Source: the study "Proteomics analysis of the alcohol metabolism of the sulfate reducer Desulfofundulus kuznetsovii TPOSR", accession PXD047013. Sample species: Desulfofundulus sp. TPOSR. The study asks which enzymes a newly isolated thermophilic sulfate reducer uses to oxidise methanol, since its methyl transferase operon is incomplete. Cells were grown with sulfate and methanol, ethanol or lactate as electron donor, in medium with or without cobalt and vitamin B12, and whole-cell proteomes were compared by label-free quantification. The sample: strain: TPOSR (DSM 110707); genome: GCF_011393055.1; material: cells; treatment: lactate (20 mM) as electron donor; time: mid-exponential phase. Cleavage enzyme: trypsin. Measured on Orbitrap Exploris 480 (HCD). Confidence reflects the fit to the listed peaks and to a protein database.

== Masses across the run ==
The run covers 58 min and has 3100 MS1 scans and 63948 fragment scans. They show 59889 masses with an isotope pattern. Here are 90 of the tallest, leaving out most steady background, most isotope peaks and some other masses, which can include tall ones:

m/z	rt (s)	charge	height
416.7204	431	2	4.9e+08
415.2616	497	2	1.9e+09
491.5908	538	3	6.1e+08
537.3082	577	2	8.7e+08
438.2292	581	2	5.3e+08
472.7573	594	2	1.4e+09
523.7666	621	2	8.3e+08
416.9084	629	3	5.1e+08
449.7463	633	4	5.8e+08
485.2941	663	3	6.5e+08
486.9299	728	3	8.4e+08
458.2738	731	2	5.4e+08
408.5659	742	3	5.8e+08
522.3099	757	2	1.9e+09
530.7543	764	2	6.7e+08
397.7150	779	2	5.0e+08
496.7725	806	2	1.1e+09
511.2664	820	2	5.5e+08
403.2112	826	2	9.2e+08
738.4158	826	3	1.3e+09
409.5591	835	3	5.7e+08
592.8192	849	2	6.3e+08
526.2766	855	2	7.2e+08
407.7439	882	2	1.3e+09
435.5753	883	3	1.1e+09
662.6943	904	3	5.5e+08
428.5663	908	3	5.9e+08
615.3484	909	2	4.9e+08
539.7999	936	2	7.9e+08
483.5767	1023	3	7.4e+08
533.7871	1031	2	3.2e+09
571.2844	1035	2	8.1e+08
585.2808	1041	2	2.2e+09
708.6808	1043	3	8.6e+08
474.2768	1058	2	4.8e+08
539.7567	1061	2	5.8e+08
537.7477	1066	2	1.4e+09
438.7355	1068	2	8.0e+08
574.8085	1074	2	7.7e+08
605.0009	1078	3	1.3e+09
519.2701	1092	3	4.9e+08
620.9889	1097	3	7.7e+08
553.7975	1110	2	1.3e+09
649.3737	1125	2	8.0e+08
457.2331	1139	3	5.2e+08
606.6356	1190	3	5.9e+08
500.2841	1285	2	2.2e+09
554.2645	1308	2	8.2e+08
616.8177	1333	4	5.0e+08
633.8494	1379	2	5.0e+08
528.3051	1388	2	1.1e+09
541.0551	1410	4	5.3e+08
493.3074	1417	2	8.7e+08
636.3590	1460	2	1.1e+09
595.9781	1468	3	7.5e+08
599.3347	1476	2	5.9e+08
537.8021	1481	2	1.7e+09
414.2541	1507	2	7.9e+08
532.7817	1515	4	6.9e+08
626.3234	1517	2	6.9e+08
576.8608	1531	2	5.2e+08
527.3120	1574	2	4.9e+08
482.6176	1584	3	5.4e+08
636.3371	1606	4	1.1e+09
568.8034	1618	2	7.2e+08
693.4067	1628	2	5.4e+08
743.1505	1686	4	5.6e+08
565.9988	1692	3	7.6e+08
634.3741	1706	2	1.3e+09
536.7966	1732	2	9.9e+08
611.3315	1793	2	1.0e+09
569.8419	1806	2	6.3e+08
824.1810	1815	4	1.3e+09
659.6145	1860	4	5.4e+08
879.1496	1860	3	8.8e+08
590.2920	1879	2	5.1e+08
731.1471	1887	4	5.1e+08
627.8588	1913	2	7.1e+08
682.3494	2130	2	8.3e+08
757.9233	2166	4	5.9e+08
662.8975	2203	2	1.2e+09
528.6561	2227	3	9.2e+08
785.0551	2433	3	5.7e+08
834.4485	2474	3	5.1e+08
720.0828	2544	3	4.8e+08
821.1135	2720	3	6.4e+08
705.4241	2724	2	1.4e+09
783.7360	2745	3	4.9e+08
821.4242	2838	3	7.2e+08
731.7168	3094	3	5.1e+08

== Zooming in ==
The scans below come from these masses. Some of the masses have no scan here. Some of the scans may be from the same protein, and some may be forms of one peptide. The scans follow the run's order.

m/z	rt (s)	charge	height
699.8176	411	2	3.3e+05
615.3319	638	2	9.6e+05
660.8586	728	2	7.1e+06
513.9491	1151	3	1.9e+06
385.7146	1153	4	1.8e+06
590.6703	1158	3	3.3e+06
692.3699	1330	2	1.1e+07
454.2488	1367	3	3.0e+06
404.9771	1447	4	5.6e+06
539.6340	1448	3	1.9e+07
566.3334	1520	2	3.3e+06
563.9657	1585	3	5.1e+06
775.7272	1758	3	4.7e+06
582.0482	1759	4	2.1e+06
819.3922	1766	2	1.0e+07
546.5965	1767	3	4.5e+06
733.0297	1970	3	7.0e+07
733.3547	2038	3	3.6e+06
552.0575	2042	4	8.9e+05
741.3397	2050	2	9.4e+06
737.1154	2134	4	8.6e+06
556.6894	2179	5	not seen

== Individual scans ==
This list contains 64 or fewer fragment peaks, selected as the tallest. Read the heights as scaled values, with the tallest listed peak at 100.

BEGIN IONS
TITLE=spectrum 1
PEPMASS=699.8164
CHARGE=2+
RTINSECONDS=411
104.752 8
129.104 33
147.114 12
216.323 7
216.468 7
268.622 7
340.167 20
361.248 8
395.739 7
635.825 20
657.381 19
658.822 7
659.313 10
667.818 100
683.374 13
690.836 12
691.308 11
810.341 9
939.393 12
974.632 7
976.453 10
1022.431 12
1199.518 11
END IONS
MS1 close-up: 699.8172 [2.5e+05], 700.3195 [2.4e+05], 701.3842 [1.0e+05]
First choice: KALM(+15.99)ETNGDM(+15.99)EK [90%]
Peak identities:
- y1+, 147.11
- y7+, 810.34
- b9+, 976.45
- y1-H2O+, 129.10
- prec-CH4SO++, 667.82
- prec-NH3++, 691.31

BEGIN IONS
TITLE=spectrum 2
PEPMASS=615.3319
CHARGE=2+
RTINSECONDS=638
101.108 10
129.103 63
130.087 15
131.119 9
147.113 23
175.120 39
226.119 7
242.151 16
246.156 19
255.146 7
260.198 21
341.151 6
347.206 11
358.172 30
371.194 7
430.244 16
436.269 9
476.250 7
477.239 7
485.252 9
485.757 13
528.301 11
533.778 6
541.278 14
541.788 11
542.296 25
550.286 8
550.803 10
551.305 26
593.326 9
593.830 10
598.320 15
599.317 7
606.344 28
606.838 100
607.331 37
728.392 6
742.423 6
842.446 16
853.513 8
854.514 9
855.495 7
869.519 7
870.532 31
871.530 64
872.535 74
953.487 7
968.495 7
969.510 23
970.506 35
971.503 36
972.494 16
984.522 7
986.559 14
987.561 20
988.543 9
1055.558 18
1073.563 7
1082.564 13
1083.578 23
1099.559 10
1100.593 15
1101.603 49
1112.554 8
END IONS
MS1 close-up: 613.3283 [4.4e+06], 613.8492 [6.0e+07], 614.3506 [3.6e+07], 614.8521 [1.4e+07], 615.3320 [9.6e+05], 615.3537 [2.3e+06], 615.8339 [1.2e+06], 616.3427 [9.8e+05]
First choice: IQENLRETAR [90%]
Peak identities:
- y1+, 175.12
- y2+, 246.16
- y3+, 347.21
- y4+, 476.25
- y7++, 430.24
- b2+, 242.15
- b3+, 371.19
- b5+, 598.32
- b8+, 984.52
- b9+, 1055.56
- y7-NH3+, 842.45
- y8-H2O+, 970.51
- y8-NH3+, 971.50
- y8-H2O++, 485.76
- y9-NH3+, 1099.56
- y9-NH3++, 550.29

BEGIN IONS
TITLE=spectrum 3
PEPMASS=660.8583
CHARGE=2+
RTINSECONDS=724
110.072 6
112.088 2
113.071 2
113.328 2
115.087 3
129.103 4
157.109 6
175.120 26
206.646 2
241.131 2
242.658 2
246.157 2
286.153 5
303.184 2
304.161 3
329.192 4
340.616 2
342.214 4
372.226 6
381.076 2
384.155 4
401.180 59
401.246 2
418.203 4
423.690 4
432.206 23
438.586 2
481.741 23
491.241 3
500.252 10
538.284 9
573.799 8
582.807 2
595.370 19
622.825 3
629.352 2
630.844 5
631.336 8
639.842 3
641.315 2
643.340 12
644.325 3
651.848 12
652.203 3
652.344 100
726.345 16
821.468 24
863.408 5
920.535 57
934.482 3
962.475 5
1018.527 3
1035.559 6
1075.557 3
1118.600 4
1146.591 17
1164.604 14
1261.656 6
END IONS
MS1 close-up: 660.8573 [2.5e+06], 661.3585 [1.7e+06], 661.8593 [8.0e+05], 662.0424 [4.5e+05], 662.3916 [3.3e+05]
First choice: REDVPEHVIAR [99%]
Peak identities:
- y1+, 175.12
- y2+, 246.16
- y5+, 595.37
- y7+, 821.47
- y8+, 920.54
- y9+, 1035.56
- y10+, 1164.60
- y10++, 582.81
- b2+, 286.15
- b3+, 401.18
- b4+, 500.25
- b6+, 726.35
- b7+, 863.41
- b7++, 432.21
- b8+, 962.48
- b8++, 481.74
- b9+, 1075.56
- b9++, 538.28
- b10+, 1146.59
- b10++, 573.80
- y1-H2O+, 157.11
- y3-NH3+, 342.21
- y9-NH3+, 1018.53
- b3-NH3+, 384.16
- b7-NH3++, 423.69
- a8+, 934.48
- a10+, 1118.60
- prec-H2O++, 651.85
- prec-NH3++, 652.34
- imm(H), 110.07
- imm(R-NH3), 112.09

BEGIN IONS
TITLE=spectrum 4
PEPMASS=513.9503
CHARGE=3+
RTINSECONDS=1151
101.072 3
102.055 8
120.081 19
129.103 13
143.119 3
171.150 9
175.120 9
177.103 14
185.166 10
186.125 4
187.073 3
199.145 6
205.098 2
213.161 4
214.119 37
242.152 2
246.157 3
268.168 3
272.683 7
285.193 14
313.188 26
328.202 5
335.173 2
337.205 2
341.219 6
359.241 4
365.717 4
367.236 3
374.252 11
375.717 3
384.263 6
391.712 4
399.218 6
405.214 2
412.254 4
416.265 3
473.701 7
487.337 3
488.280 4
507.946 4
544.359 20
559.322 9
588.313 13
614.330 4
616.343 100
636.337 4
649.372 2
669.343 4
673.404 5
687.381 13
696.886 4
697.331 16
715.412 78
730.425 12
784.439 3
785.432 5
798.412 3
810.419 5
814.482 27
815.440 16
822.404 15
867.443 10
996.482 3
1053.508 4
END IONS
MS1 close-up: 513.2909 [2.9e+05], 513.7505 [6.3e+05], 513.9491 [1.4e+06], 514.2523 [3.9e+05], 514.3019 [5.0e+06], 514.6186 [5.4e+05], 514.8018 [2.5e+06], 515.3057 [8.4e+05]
First choice: FTRYELGEGLAKR [99%]
Peak identities:
- y1+, 175.12
- y3+, 374.25
- y4+, 487.34
- y5+, 544.36
- y5++, 272.68
- y6+, 673.40
- y6++, 337.21
- y7+, 730.43
- y7++, 365.72
- y12++, 696.89
- b5+, 697.33
- b6+, 810.42
- b7+, 867.44
- b8+, 996.48
- b9+, 1053.51
- y6-H2O++, 328.20
- a5+, 669.34
- prec-H2O+++, 507.95
- internal-GLA, 242.15
- imm(E), 102.06
- imm(F), 120.08
Another precursor seems to contribute: GGVVVGAEIAR, charge 2, m/z 514.30; its peaks: b3+ 214.12, y2+ 246.16, b4+ 313.19, y3+ 359.24, b5+ 412.25, y5+ 559.32, y6+ 616.34, y7+ 715.41, y8+ 814.48

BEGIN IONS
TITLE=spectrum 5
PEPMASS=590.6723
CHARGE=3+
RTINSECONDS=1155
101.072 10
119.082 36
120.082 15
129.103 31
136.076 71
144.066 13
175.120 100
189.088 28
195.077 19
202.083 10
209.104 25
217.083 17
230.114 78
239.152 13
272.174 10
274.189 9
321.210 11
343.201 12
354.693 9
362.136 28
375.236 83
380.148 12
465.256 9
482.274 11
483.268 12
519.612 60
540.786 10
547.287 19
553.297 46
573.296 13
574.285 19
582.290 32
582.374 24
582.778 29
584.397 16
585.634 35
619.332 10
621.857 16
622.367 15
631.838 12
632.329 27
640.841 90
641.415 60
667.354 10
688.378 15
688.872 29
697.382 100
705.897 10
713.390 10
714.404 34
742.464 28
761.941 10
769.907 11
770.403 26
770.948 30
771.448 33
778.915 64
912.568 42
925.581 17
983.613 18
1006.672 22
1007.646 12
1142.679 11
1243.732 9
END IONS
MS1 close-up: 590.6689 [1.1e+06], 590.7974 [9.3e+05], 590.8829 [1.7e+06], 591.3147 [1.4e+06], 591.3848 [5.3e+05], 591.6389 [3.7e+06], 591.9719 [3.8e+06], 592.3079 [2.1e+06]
First choice: TQLGQTGTAGLTPLQKR [99%]
Peak identities:
- y1+, 175.12
- y5+, 641.42
- y5++, 321.21
- y6+, 742.46
- y8+, 912.57
- y9+, 983.61
- y12++, 621.86
- y14++, 714.40
- y15++, 770.95
- b2+, 230.11
- b3+, 343.20
- y14-NH3++, 705.90
- y15-H2O++, 761.94
- imm(Q), 101.07
- y15++ iso1, 771.45

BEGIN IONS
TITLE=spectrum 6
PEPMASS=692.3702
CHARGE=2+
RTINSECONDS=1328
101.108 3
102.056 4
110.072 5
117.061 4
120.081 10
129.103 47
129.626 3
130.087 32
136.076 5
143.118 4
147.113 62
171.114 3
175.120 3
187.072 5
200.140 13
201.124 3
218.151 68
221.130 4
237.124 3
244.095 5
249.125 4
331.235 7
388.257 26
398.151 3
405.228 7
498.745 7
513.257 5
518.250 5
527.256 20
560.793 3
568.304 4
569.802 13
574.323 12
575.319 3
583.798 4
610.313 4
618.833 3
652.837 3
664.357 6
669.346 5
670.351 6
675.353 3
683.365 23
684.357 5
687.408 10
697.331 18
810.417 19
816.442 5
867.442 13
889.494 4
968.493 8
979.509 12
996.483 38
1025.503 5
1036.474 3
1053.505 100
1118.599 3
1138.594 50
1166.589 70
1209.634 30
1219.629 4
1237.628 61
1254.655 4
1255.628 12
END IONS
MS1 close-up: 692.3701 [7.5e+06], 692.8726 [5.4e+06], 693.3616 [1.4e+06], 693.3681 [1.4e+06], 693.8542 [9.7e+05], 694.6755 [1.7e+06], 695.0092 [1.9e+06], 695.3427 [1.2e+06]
Compared with scan 4, this peptide measures about 156.10 Da lighter. Shared peaks include that scan's b5+, b6+, b7+, b8+ and b9+. Moved by the same mass, divided by the ion's charge: scan 4's y3+ to 218.15 (y2+ here), y4+ to 331.24 (y3+ here), y5+ to 388.26 (y4+ here), y7+ to 574.32 (y6+ here), y12++ to 618.83 (y11++ here).
First choice: FTRYELGEGLAK [99%]
Peak identities:
- y1+, 147.11
- y2+, 218.15
- y3+, 331.24
- y4+, 388.26
- y6+, 574.32
- y7+, 687.41
- y8+, 816.44
- y9+, 979.51
- y11++, 618.83
- b2+, 249.13
- b3+, 405.23
- b5+, 697.33
- b6+, 810.42
- b7+, 867.44
- b8+, 996.48
- b8++, 498.75
- b9+, 1053.51
- b9++, 527.26
- b10+, 1166.59
- b10++, 583.80
- b11+, 1237.63
- y1-H2O+, 129.10
- y1-NH3+, 130.09
- y2-H2O+, 200.14
- y2-NH3+, 201.12
- y10-NH3+, 1118.60
- b9-NH3+, 1036.47
- b9-H2O++, 518.25
- b11-H2O++, 610.31
- a2+, 221.13
- a8+, 968.49
- a9+, 1025.50
- a10+, 1138.59
- a11+, 1209.63
- prec-H2O++, 683.37
- internal-LG-CO, 143.12
- internal-LG, 171.11
- internal-GE, 187.07
- internal-GEG, 244.10
- imm(K), 101.11
- imm(E), 102.06
- imm(F), 120.08
- imm(Y), 136.08

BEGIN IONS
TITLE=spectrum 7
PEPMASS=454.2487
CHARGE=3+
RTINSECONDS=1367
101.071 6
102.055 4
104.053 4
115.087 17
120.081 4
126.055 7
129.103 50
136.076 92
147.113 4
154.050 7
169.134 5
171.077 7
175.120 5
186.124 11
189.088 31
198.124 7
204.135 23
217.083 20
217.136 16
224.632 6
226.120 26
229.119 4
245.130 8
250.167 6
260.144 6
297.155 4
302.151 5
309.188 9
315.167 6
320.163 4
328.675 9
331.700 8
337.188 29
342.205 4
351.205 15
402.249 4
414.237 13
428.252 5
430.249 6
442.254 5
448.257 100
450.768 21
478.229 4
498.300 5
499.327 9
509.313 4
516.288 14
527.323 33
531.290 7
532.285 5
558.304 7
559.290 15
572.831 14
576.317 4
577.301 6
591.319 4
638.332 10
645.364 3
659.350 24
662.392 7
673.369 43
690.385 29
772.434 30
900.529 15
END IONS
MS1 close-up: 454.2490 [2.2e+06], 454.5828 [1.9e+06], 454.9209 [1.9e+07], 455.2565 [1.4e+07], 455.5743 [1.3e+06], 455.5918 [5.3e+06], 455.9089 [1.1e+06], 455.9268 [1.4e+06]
First choice: SELMKIQENLR [99%]
Peak identities:
- y1+, 175.12
- y3+, 402.25
- y4+, 531.29
- y5+, 659.35
- y6+, 772.43
- y7+, 900.53
- y7++, 450.77
- y8++, 516.29
- y9++, 572.83
- b2+, 217.08
- y7-NH3++, 442.25
- a2+, 189.09
- imm(Q), 101.07
- imm(E), 102.06
- imm(M), 104.05
Another precursor seems to contribute: GKEVLYPQPFGK, charge 3, m/z 454.92; its peaks: y1+ 147.11, b2+ 186.12, y2+ 204.14, b3+ 315.17, y3+ 351.21, b4+ 414.24, y4+ 448.26, b5+ 527.32, y5+ 576.32, y6+ 673.37, b6+ 690.39

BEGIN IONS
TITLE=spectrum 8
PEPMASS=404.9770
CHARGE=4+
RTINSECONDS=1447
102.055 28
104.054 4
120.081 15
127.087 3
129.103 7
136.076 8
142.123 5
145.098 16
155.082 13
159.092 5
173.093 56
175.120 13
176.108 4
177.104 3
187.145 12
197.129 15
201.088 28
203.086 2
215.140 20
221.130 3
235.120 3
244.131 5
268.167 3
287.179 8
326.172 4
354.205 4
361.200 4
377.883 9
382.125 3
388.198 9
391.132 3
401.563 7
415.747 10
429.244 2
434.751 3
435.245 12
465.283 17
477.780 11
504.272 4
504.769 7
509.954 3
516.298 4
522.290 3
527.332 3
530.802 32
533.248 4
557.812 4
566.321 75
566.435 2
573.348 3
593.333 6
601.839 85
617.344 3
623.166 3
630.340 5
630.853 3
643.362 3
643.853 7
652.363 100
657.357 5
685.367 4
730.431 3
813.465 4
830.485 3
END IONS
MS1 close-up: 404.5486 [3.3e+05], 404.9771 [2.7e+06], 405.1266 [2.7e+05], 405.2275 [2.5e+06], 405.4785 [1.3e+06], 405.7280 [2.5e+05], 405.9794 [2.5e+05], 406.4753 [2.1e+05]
First choice: AEITAAMVKELRER [99%]
Peak identities:
- y1+, 175.12
- y4+, 573.35
- y4++, 287.18
- y6+, 830.49
- y6++, 415.75
- y7++, 465.28
- y8++, 530.80
- y8+++, 354.21
- y9++, 566.32
- y9+++, 377.88
- y10++, 601.84
- y10+++, 401.56
- y11++, 652.36
- y11+++, 435.25
- b2+, 201.09
- y5-NH3+, 685.37
- y6-NH3+, 813.47
- y8-NH3++, 522.29
- y9-NH3++, 557.81
- y11-H2O++, 643.36
- y11-NH3++, 643.85
- a2+, 173.09
- internal-IT-CO, 187.15
- internal-IT-H2O, 197.13
- internal-AM, 203.09
- internal-IT, 215.14
- internal-TAA, 244.13
- internal-KELR, 527.33
- imm(E), 102.06
- imm(M), 104.05

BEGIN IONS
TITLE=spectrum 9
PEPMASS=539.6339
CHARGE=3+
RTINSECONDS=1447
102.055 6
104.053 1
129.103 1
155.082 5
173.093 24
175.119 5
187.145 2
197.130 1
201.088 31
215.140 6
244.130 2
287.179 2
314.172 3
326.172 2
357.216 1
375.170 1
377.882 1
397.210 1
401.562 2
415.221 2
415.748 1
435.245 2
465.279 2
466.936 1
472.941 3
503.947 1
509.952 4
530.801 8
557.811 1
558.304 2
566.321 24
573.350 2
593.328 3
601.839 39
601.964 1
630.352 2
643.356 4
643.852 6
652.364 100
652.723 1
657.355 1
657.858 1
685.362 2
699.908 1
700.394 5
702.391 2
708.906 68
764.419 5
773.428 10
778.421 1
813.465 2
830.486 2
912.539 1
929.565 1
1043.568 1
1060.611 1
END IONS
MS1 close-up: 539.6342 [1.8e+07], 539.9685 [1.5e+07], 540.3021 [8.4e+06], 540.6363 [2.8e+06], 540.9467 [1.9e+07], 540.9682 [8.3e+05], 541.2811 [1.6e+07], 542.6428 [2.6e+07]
The same neutral mass as scan 8, in a different charge state and at about the same time. The peaks in common include that scan's y6+, y6++, y7++, y8++, y9++, y10++, y11++ and y11+++.
First choice: AEITAAMVKELRER [99%]
Peak identities:
- y1+, 175.12
- y4+, 573.35
- y4++, 287.18
- y5+, 702.39
- y6+, 830.49
- y6++, 415.75
- y7+, 929.57
- y7++, 465.28
- y8++, 530.80
- y9++, 566.32
- y10++, 601.84
- y11++, 652.36
- y11+++, 435.25
- y12++, 708.91
- y12+++, 472.94
- y13++, 773.43
- b2+, 201.09
- b3+, 314.17
- b4+, 415.22
- y5-NH3+, 685.36
- y6-NH3+, 813.47
- y8-NH3+, 1043.57
- y9-NH3++, 557.81
- y10-NH3++, 593.33
- y11-H2O++, 643.36
- y11-NH3++, 643.85
- y12-NH3++, 700.39
- y13-H2O++, 764.42
- b4-H2O+, 397.21
- a2+, 173.09
- internal-IT-CO, 187.15
- internal-IT-H2O, 197.13
- internal-IT, 215.14
- internal-TAA, 244.13
- internal-VKE, 357.22
- internal-TAAM, 375.17
- imm(E), 102.06
- imm(M), 104.05

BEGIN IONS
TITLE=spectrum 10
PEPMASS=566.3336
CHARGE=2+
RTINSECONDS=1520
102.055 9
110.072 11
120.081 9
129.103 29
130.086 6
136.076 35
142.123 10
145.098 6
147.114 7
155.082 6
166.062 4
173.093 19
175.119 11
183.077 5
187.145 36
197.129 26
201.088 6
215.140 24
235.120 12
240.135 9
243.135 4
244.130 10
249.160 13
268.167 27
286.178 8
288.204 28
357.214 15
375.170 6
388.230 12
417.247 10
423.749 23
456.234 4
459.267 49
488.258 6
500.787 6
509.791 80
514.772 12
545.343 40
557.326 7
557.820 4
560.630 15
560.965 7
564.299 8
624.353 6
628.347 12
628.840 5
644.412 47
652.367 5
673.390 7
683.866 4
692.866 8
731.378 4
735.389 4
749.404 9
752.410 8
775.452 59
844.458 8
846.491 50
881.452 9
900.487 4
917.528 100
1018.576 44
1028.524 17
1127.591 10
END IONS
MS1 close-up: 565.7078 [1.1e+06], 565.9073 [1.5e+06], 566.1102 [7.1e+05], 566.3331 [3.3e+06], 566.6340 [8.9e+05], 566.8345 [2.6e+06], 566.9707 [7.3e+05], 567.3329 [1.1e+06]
First choice: ITAAMVKELR [99%]
Peak identities:
- y1+, 175.12
- y2+, 288.20
- y3+, 417.25
- y4+, 545.34
- y5+, 644.41
- y6+, 775.45
- y6++, 388.23
- y7+, 846.49
- y7++, 423.75
- y8+, 917.53
- y8++, 459.27
- y9+, 1018.58
- y9++, 509.79
- b2+, 215.14
- b3+, 286.18
- b4+, 357.21
- b5+, 488.26
- b8+, 844.46
- y9-H2O++, 500.79
- b2-H2O+, 197.13
- b3-H2O+, 268.17
- a2+, 187.15
- prec-H2O++, 557.33
- prec-NH3++, 557.82
- internal-TA-CO, 145.10
- internal-TA-H2O, 155.08
- internal-TA, 173.09
- internal-EL, 243.14
- internal-TAA, 244.13
- internal-TAAM, 375.17
- imm(E), 102.06

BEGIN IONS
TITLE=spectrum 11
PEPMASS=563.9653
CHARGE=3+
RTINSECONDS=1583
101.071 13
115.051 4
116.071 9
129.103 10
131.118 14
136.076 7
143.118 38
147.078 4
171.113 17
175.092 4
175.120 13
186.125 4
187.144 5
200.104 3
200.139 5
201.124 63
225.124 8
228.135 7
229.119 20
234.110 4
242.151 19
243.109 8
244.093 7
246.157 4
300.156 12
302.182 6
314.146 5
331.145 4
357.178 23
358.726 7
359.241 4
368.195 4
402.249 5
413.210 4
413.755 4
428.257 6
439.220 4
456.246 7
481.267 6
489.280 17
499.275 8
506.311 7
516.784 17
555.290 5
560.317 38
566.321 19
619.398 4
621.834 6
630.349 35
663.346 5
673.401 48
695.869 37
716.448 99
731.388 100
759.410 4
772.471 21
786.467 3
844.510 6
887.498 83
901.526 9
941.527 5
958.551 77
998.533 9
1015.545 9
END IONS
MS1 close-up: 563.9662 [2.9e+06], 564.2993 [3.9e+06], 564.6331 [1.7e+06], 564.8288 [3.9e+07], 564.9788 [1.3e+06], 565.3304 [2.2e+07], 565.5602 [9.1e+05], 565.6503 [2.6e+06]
First choice: DIAMQVAAARPEYVR [99%]
Peak identities:
- y1+, 175.12
- y5+, 663.35
- y8++, 481.27
- y9++, 516.78
- y10++, 566.32
- y11++, 630.35
- y12++, 695.87
- y13++, 731.39
- b2+, 229.12
- b3+, 300.16
- y9-NH3+, 1015.55
- y11-NH3++, 621.83
- a2+, 201.12
- internal-VAA, 242.15
- internal-AMQ, 331.15
- imm(Q), 101.07
- imm(Y), 136.08
Another precursor seems to contribute: AVGGQPLFIAR, charge 2, m/z 564.83; its peaks: b2+ 171.11, b3+ 228.14, y2+ 246.16, y3+ 359.24, y4+ 506.31, y5+ 619.40, y6+ 716.45, y7+ 844.51, y8+ 901.53, y9+ 958.55

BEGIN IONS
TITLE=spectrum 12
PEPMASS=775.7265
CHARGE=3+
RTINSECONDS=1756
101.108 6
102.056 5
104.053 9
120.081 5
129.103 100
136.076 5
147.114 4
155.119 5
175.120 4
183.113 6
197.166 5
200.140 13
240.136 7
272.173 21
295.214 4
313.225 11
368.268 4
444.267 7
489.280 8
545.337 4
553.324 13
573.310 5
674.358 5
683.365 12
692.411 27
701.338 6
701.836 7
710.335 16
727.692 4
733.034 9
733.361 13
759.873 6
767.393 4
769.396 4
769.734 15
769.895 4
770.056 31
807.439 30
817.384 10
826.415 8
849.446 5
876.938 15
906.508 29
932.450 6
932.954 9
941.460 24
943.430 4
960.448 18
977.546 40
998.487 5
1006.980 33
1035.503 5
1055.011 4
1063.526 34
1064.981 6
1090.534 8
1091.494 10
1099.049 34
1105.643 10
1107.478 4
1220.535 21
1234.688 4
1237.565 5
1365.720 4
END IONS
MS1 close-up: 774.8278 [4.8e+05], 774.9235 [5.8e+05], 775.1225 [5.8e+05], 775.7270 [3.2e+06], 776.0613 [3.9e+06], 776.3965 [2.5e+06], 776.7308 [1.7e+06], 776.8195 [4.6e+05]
First choice: KALMETNGDMEKAVDFLREK [99%]
Peak identities:
- y1+, 147.11
- y5+, 692.41
- y6+, 807.44
- y7+, 906.51
- y8+, 977.55
- y8++, 489.28
- y9+, 1105.64
- y9++, 553.32
- y10+, 1234.69
- y11+, 1365.72
- y11++, 683.37
- y13++, 769.40
- y14++, 826.42
- y15++, 876.94
- y16++, 941.46
- y17++, 1006.98
- y18++, 1063.53
- y19++, 1099.05
- y19+++, 733.03
- b2+, 200.14
- b3+, 313.23
- b4+, 444.27
- b5+, 573.31
- b6+, 674.36
- b9+, 960.45
- b10+, 1091.49
- b11+, 1220.54
- b13++, 710.34
- b14++, 759.87
- b15++, 817.38
- y1-H2O+, 129.10
- y16-H2O++, 932.45
- y16-NH3++, 932.95
- y18-NH3++, 1055.01
- y19-NH3++, 1090.53
- b2-NH3+, 183.11
- b3-H2O+, 295.21
- b9-NH3+, 943.43
- b13-H2O++, 701.34
- a1+, 101.11
- prec-NH3+++, 770.06
- imm(E), 102.06
- imm(M), 104.05
- imm(F), 120.08
- b13-H2O++ iso1, 701.84
- y13++ iso1, 769.90

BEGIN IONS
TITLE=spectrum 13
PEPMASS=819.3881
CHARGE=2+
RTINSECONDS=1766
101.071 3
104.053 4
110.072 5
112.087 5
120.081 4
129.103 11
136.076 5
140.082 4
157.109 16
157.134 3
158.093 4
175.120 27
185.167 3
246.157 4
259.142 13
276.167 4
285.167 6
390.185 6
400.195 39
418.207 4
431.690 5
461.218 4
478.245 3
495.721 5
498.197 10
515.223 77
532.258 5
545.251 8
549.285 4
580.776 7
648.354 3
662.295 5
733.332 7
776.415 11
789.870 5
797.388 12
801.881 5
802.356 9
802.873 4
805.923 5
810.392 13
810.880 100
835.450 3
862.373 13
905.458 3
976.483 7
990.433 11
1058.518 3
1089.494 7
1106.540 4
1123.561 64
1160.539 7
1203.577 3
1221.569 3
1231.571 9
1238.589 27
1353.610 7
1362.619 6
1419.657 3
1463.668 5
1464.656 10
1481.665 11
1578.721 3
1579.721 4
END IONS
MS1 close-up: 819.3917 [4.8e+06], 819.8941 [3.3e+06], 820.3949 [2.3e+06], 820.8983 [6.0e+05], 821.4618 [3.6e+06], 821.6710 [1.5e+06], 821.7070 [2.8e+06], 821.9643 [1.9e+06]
First choice: RQDDFAEQVAAMT(+27.99)K [90%]
Peak identities:
- y8+, 905.46
- y9+, 976.48
- y10+, 1123.56
- y11+, 1238.59
- y12+, 1353.61
- y13+, 1481.67
- b2+, 285.17
- b3+, 400.20
- b4+, 515.22
- b5+, 662.30
- b6+, 733.33
- b7+, 862.37
- b7++, 431.69
- b8+, 990.43
- b8++, 495.72
- b9+, 1089.49
- b9++, 545.25
- b10+, 1160.54
- b10++, 580.78
- b11+, 1231.57
- b12+, 1362.62
- y1-H2O+, 129.10
- y10-NH3+, 1106.54
- y11-NH3+, 1221.57
- y13-H2O+, 1463.67
- y13-NH3+, 1464.66
- b4-NH3+, 498.20
- a11+, 1203.58
- prec-H2O++, 810.39
- prec-NH3++, 810.88
- imm(Q), 101.07
- imm(M), 104.05
- imm(R-NH3), 112.09
- imm(F), 120.08

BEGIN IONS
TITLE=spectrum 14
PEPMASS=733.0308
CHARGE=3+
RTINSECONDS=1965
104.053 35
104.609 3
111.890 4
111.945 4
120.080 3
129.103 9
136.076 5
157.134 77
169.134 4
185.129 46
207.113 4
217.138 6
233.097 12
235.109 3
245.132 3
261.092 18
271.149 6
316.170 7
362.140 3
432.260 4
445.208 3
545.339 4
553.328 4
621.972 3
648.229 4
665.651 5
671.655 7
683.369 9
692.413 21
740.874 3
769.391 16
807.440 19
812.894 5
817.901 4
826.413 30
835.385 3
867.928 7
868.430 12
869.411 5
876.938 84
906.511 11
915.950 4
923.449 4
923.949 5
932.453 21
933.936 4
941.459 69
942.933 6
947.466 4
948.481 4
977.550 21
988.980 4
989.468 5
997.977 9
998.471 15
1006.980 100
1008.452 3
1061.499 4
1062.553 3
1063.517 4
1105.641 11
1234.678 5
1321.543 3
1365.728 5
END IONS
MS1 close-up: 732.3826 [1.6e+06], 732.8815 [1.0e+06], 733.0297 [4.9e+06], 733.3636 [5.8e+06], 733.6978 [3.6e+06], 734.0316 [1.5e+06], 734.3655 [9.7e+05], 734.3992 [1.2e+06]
Relative to scan 12, the neutral mass is about 128.09 Da lighter. Recurring here: that scan's y11+, y11++, y13++, y14++, y15++, y16++, y17++ and y18++. Moved by the same mass: scan 12's b4+ to 316.17 (b3+ here).
First choice: ALMETNGDMEKAVDFLREK [99%]
Peak identities:
- y3+, 432.26
- y4+, 545.34
- y5+, 692.41
- y6+, 807.44
- y7+, 906.51
- y8+, 977.55
- y9+, 1105.64
- y9++, 553.33
- y10+, 1234.68
- y11+, 1365.73
- y11++, 683.37
- y12++, 740.87
- y13++, 769.39
- y14++, 826.41
- y15++, 876.94
- y16++, 941.46
- y17++, 1006.98
- y17+++, 671.66
- y18++, 1063.52
- b2+, 185.13
- b3+, 316.17
- y1-H2O+, 129.10
- y14-NH3++, 817.90
- y15-H2O++, 867.93
- y15-NH3++, 868.43
- y16-H2O++, 932.45
- y17-H2O++, 997.98
- y17-NH3++, 998.47
- a2+, 157.13
- internal-LM-CO, 217.14
- internal-ME-CO, 233.10
- internal-LM, 245.13
- internal-ME, 261.09
- internal-MET, 362.14
- imm(M), 104.05
- imm(F), 120.08

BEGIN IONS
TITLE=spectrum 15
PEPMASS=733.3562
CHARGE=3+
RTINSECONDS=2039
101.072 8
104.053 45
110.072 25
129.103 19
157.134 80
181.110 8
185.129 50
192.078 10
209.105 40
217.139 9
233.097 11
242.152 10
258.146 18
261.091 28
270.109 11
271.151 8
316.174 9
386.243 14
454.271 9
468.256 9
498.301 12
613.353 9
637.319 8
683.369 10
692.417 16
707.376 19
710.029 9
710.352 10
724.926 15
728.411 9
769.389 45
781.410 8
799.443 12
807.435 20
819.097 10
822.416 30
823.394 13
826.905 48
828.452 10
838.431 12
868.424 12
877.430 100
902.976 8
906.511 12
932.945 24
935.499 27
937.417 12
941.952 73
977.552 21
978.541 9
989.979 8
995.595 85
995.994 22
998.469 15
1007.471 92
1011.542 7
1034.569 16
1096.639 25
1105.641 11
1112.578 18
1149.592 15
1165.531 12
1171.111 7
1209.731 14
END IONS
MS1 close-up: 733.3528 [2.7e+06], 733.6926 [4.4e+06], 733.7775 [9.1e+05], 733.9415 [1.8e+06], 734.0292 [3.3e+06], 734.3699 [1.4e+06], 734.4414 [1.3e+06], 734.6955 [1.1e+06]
Relative to scan 14, the neutral mass is about 0.98 Da heavier. The peaks in common include scan 14's b3+, y5+, y6+, y7+, y8+, y9+, y11++ and y13++. Moved by the same mass, divided by the ion's charge: scan 14's y14++ to 826.91, y15++ to 877.43, y16++ to 941.95, y17++ to 1007.47.
First choice: ALMETN(+0.98)GDMEKAVDFLREK [99%]
Peak identities:
- y5+, 692.42
- y6+, 807.44
- y7+, 906.51
- y8+, 977.55
- y9+, 1105.64
- y11++, 683.37
- y13++, 769.39
- y14++, 826.91
- y15++, 877.43
- y16++, 941.95
- y17++, 1007.47
- b2+, 185.13
- b3+, 316.17
- y1-H2O+, 129.10
- y2-H2O+, 258.15
- y15-H2O++, 868.42
- y16-H2O++, 932.95
- y17-H2O++, 998.47
- a2+, 157.13
- internal-ME-CO, 233.10
- internal-ME, 261.09
- imm(M), 104.05

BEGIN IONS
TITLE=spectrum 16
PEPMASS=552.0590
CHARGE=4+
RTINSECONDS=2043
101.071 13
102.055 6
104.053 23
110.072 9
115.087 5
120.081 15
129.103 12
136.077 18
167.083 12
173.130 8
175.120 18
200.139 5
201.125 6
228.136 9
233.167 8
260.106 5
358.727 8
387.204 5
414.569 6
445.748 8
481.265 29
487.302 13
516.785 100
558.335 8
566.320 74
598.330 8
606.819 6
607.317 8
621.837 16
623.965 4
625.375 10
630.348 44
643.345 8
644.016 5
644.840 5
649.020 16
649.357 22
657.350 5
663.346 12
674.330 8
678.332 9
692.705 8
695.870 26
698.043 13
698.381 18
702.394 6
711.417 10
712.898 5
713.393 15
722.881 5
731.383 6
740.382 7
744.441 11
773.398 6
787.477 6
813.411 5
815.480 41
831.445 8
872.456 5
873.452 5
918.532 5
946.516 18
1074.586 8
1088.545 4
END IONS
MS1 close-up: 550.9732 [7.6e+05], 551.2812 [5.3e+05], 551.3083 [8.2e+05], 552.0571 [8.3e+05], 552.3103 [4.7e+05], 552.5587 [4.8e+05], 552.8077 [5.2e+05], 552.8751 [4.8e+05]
Relative to scan 11, this peptide measures about 515.33 Da heavier. Recurring here: that scan's y1+, y5+, y8++, y9++, y10++, y11++, y12++ and y13++. Shifted by that mass: that scan's b2+ to 744.44 (b6+ here), b3+ to 815.48 (b7+ here).
First choice: LFVRDIAMQVAAARPEYVR [99%]
Peak identities:
- y1+, 175.12
- y5+, 663.35
- y7++, 445.75
- y8++, 481.27
- y9++, 516.79
- y10++, 566.32
- y11++, 630.35
- y12++, 695.87
- y13++, 731.38
- y17+++, 649.02
- y18+++, 698.04
- b6+, 744.44
- b7+, 815.48
- b8+, 946.52
- b9+, 1074.59
- y7-NH3+, 873.45
- y11-NH3++, 621.84
- y13-NH3++, 722.88
- b12-H2O++, 649.36
- a2+, 233.17
- a8+, 918.53
- internal-QV-CO, 200.14
- internal-QV, 228.14
- internal-MQ, 260.11
- imm(Q), 101.07
- imm(E), 102.06
- imm(M), 104.05
- imm(F), 120.08
- imm(Y), 136.08
- y18+++ iso1, 698.38

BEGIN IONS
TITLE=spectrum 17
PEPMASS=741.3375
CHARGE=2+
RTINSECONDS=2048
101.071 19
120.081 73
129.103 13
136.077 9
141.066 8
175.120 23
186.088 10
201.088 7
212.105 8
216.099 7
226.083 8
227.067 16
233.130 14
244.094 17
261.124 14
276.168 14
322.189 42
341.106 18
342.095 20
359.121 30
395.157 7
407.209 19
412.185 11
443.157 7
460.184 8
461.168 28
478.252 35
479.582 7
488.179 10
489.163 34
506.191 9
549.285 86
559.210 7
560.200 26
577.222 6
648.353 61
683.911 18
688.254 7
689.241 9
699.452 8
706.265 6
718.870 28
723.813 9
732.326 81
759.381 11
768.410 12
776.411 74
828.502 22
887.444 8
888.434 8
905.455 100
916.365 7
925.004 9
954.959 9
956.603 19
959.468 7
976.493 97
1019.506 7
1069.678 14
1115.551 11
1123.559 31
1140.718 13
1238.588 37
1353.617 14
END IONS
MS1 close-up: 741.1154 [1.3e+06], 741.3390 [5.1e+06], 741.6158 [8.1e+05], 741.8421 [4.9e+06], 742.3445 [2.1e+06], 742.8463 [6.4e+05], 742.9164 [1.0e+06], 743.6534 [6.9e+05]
Against scan 13, this peptide measures about 156.10 Da lighter. Recurring here: scan 13's y8+, y9+, y10+, y11+ and y12+. Shifted by that mass: scan 13's b3+ to 244.09 (b2+ here), b4+ to 359.12 (b3+ here), b5+ to 506.19 (b4+ here), b6+ to 577.22 (b5+ here), b7+ to 706.27 (b6+ here).
First choice: QDDFAEQVAAMT(+27.99)K [85%]
Peak identities:
- y5+, 549.29
- y6+, 648.35
- y7+, 776.41
- y8+, 905.46
- y9+, 976.49
- y10+, 1123.56
- y11+, 1238.59
- y12+, 1353.62
- b2+, 244.09
- b3+, 359.12
- b4+, 506.19
- b5+, 577.22
- b6+, 706.27
- y1-H2O+, 129.10
- y7-NH3+, 759.38
- y8-H2O+, 887.44
- y8-NH3+, 888.43
- y9-NH3+, 959.47
- b2-H2O+, 226.08
- b2-NH3+, 227.07
- b3-H2O+, 341.11
- b3-NH3+, 342.10
- b4-H2O+, 488.18
- b4-NH3+, 489.16
- b5-H2O+, 559.21
- b5-NH3+, 560.20
- b6-H2O+, 688.25
- b6-NH3+, 689.24
- b8-NH3+, 916.37
- a1+, 101.07
- a2+, 216.10
- prec-H2O++, 732.33
- internal-AE, 201.09
- imm(F), 120.08

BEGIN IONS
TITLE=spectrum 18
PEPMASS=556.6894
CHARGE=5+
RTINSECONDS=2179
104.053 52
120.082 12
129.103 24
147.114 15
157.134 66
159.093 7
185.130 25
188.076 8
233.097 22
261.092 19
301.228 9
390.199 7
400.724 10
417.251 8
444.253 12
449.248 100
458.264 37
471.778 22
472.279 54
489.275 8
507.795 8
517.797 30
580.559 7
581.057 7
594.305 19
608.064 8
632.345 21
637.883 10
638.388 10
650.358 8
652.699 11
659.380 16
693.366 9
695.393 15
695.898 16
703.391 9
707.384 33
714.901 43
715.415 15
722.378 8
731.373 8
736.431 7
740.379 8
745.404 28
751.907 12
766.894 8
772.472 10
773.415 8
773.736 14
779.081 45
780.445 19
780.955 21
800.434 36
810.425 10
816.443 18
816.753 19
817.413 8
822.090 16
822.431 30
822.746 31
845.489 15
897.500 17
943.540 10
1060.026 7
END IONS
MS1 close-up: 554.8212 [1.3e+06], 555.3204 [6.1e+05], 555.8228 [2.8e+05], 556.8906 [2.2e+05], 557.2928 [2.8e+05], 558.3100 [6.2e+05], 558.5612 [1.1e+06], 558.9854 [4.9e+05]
First choice: ALMETNGDMEKAVDFLREKGLAAAAK [90%]
Peak identities:
- y1+, 147.11
- y12++, 637.88
- y13++, 695.39
- y15++, 780.45
- y20+++, 707.38
- y21+++, 745.40
- y22+++, 779.08
- y23+++, 822.09
- b2+, 185.13
- y1-H2O+, 129.10
- y14-NH3++, 736.43
- a2+, 157.13
- imm(M), 104.05
- imm(F), 120.08
- y12++ iso1, 638.39
- y13++ iso1, 695.90
- y23+++ iso1, 822.43

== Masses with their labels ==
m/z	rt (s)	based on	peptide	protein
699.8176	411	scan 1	KALM(+15.99)ETNGDM(+15.99)EK	tsf
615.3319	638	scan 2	IQENLRETAR	4Fe-4S dicluster domain-containing protein (A0A1M6DHE3)
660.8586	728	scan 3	REDVPEHVIAR	tsf
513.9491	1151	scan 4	FTRYELGEGLAKR	tsf
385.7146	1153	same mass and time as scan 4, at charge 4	FTRYELGEGLAKR	tsf
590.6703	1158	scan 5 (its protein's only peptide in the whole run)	TQLGQTGTAGLTPLQKR	Winged helix-turn-helix DNA-binding (A0A1M6BPY5) (rests on one peptide)
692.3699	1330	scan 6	FTRYELGEGLAK	tsf
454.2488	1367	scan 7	SELMKIQENLR	4Fe-4S dicluster domain-containing protein (A0A1M6DHE3)
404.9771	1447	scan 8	AEITAAMVKELRER	tsf
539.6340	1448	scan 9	AEITAAMVKELRER	tsf
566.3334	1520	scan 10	ITAAMVKELR	tsf
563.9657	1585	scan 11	DIAMQVAAARPEYVR	tsf
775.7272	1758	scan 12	KALMETNGDMEKAVDFLREK	tsf
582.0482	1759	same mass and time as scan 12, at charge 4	KALMETNGDMEKAVDFLREK	tsf
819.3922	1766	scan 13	RQDDFAEQVAAMT(+27.99)K	tsf
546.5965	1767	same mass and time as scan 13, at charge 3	RQDDFAEQVAAMT(+27.99)K	tsf
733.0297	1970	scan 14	ALMETNGDMEKAVDFLREK	tsf
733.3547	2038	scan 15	ALMETN(+0.98)GDMEKAVDFLREK	tsf
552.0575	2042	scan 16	LFVRDIAMQVAAARPEYVR	tsf
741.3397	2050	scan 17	QDDFAEQVAAMT(+27.99)K	tsf
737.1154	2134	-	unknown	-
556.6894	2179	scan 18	ALMETNGDMEKAVDFLREKGLAAAAK	tsf

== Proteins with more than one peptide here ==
- Scans 1, 3, 4, 6, 8, 9, 10, 11, 12, 13, 14, 15, 16, 17 and 18: 13 peptides of Elongation factor Ts (tsf, A0A1M6B2X9, Desulfofundulus thermosubterraneus). These scans cover residues 2-15, 25-51, 93-122 and 191-216 of its 217 residues.
- Scans 2 and 7: 2 peptides of 4Fe-4S dicluster domain-containing protein (SAMN02745219_00917, A0A1M6DHE3, Desulfofundulus thermosubterraneus). These scans cover residues 2-16 of its 323 residues.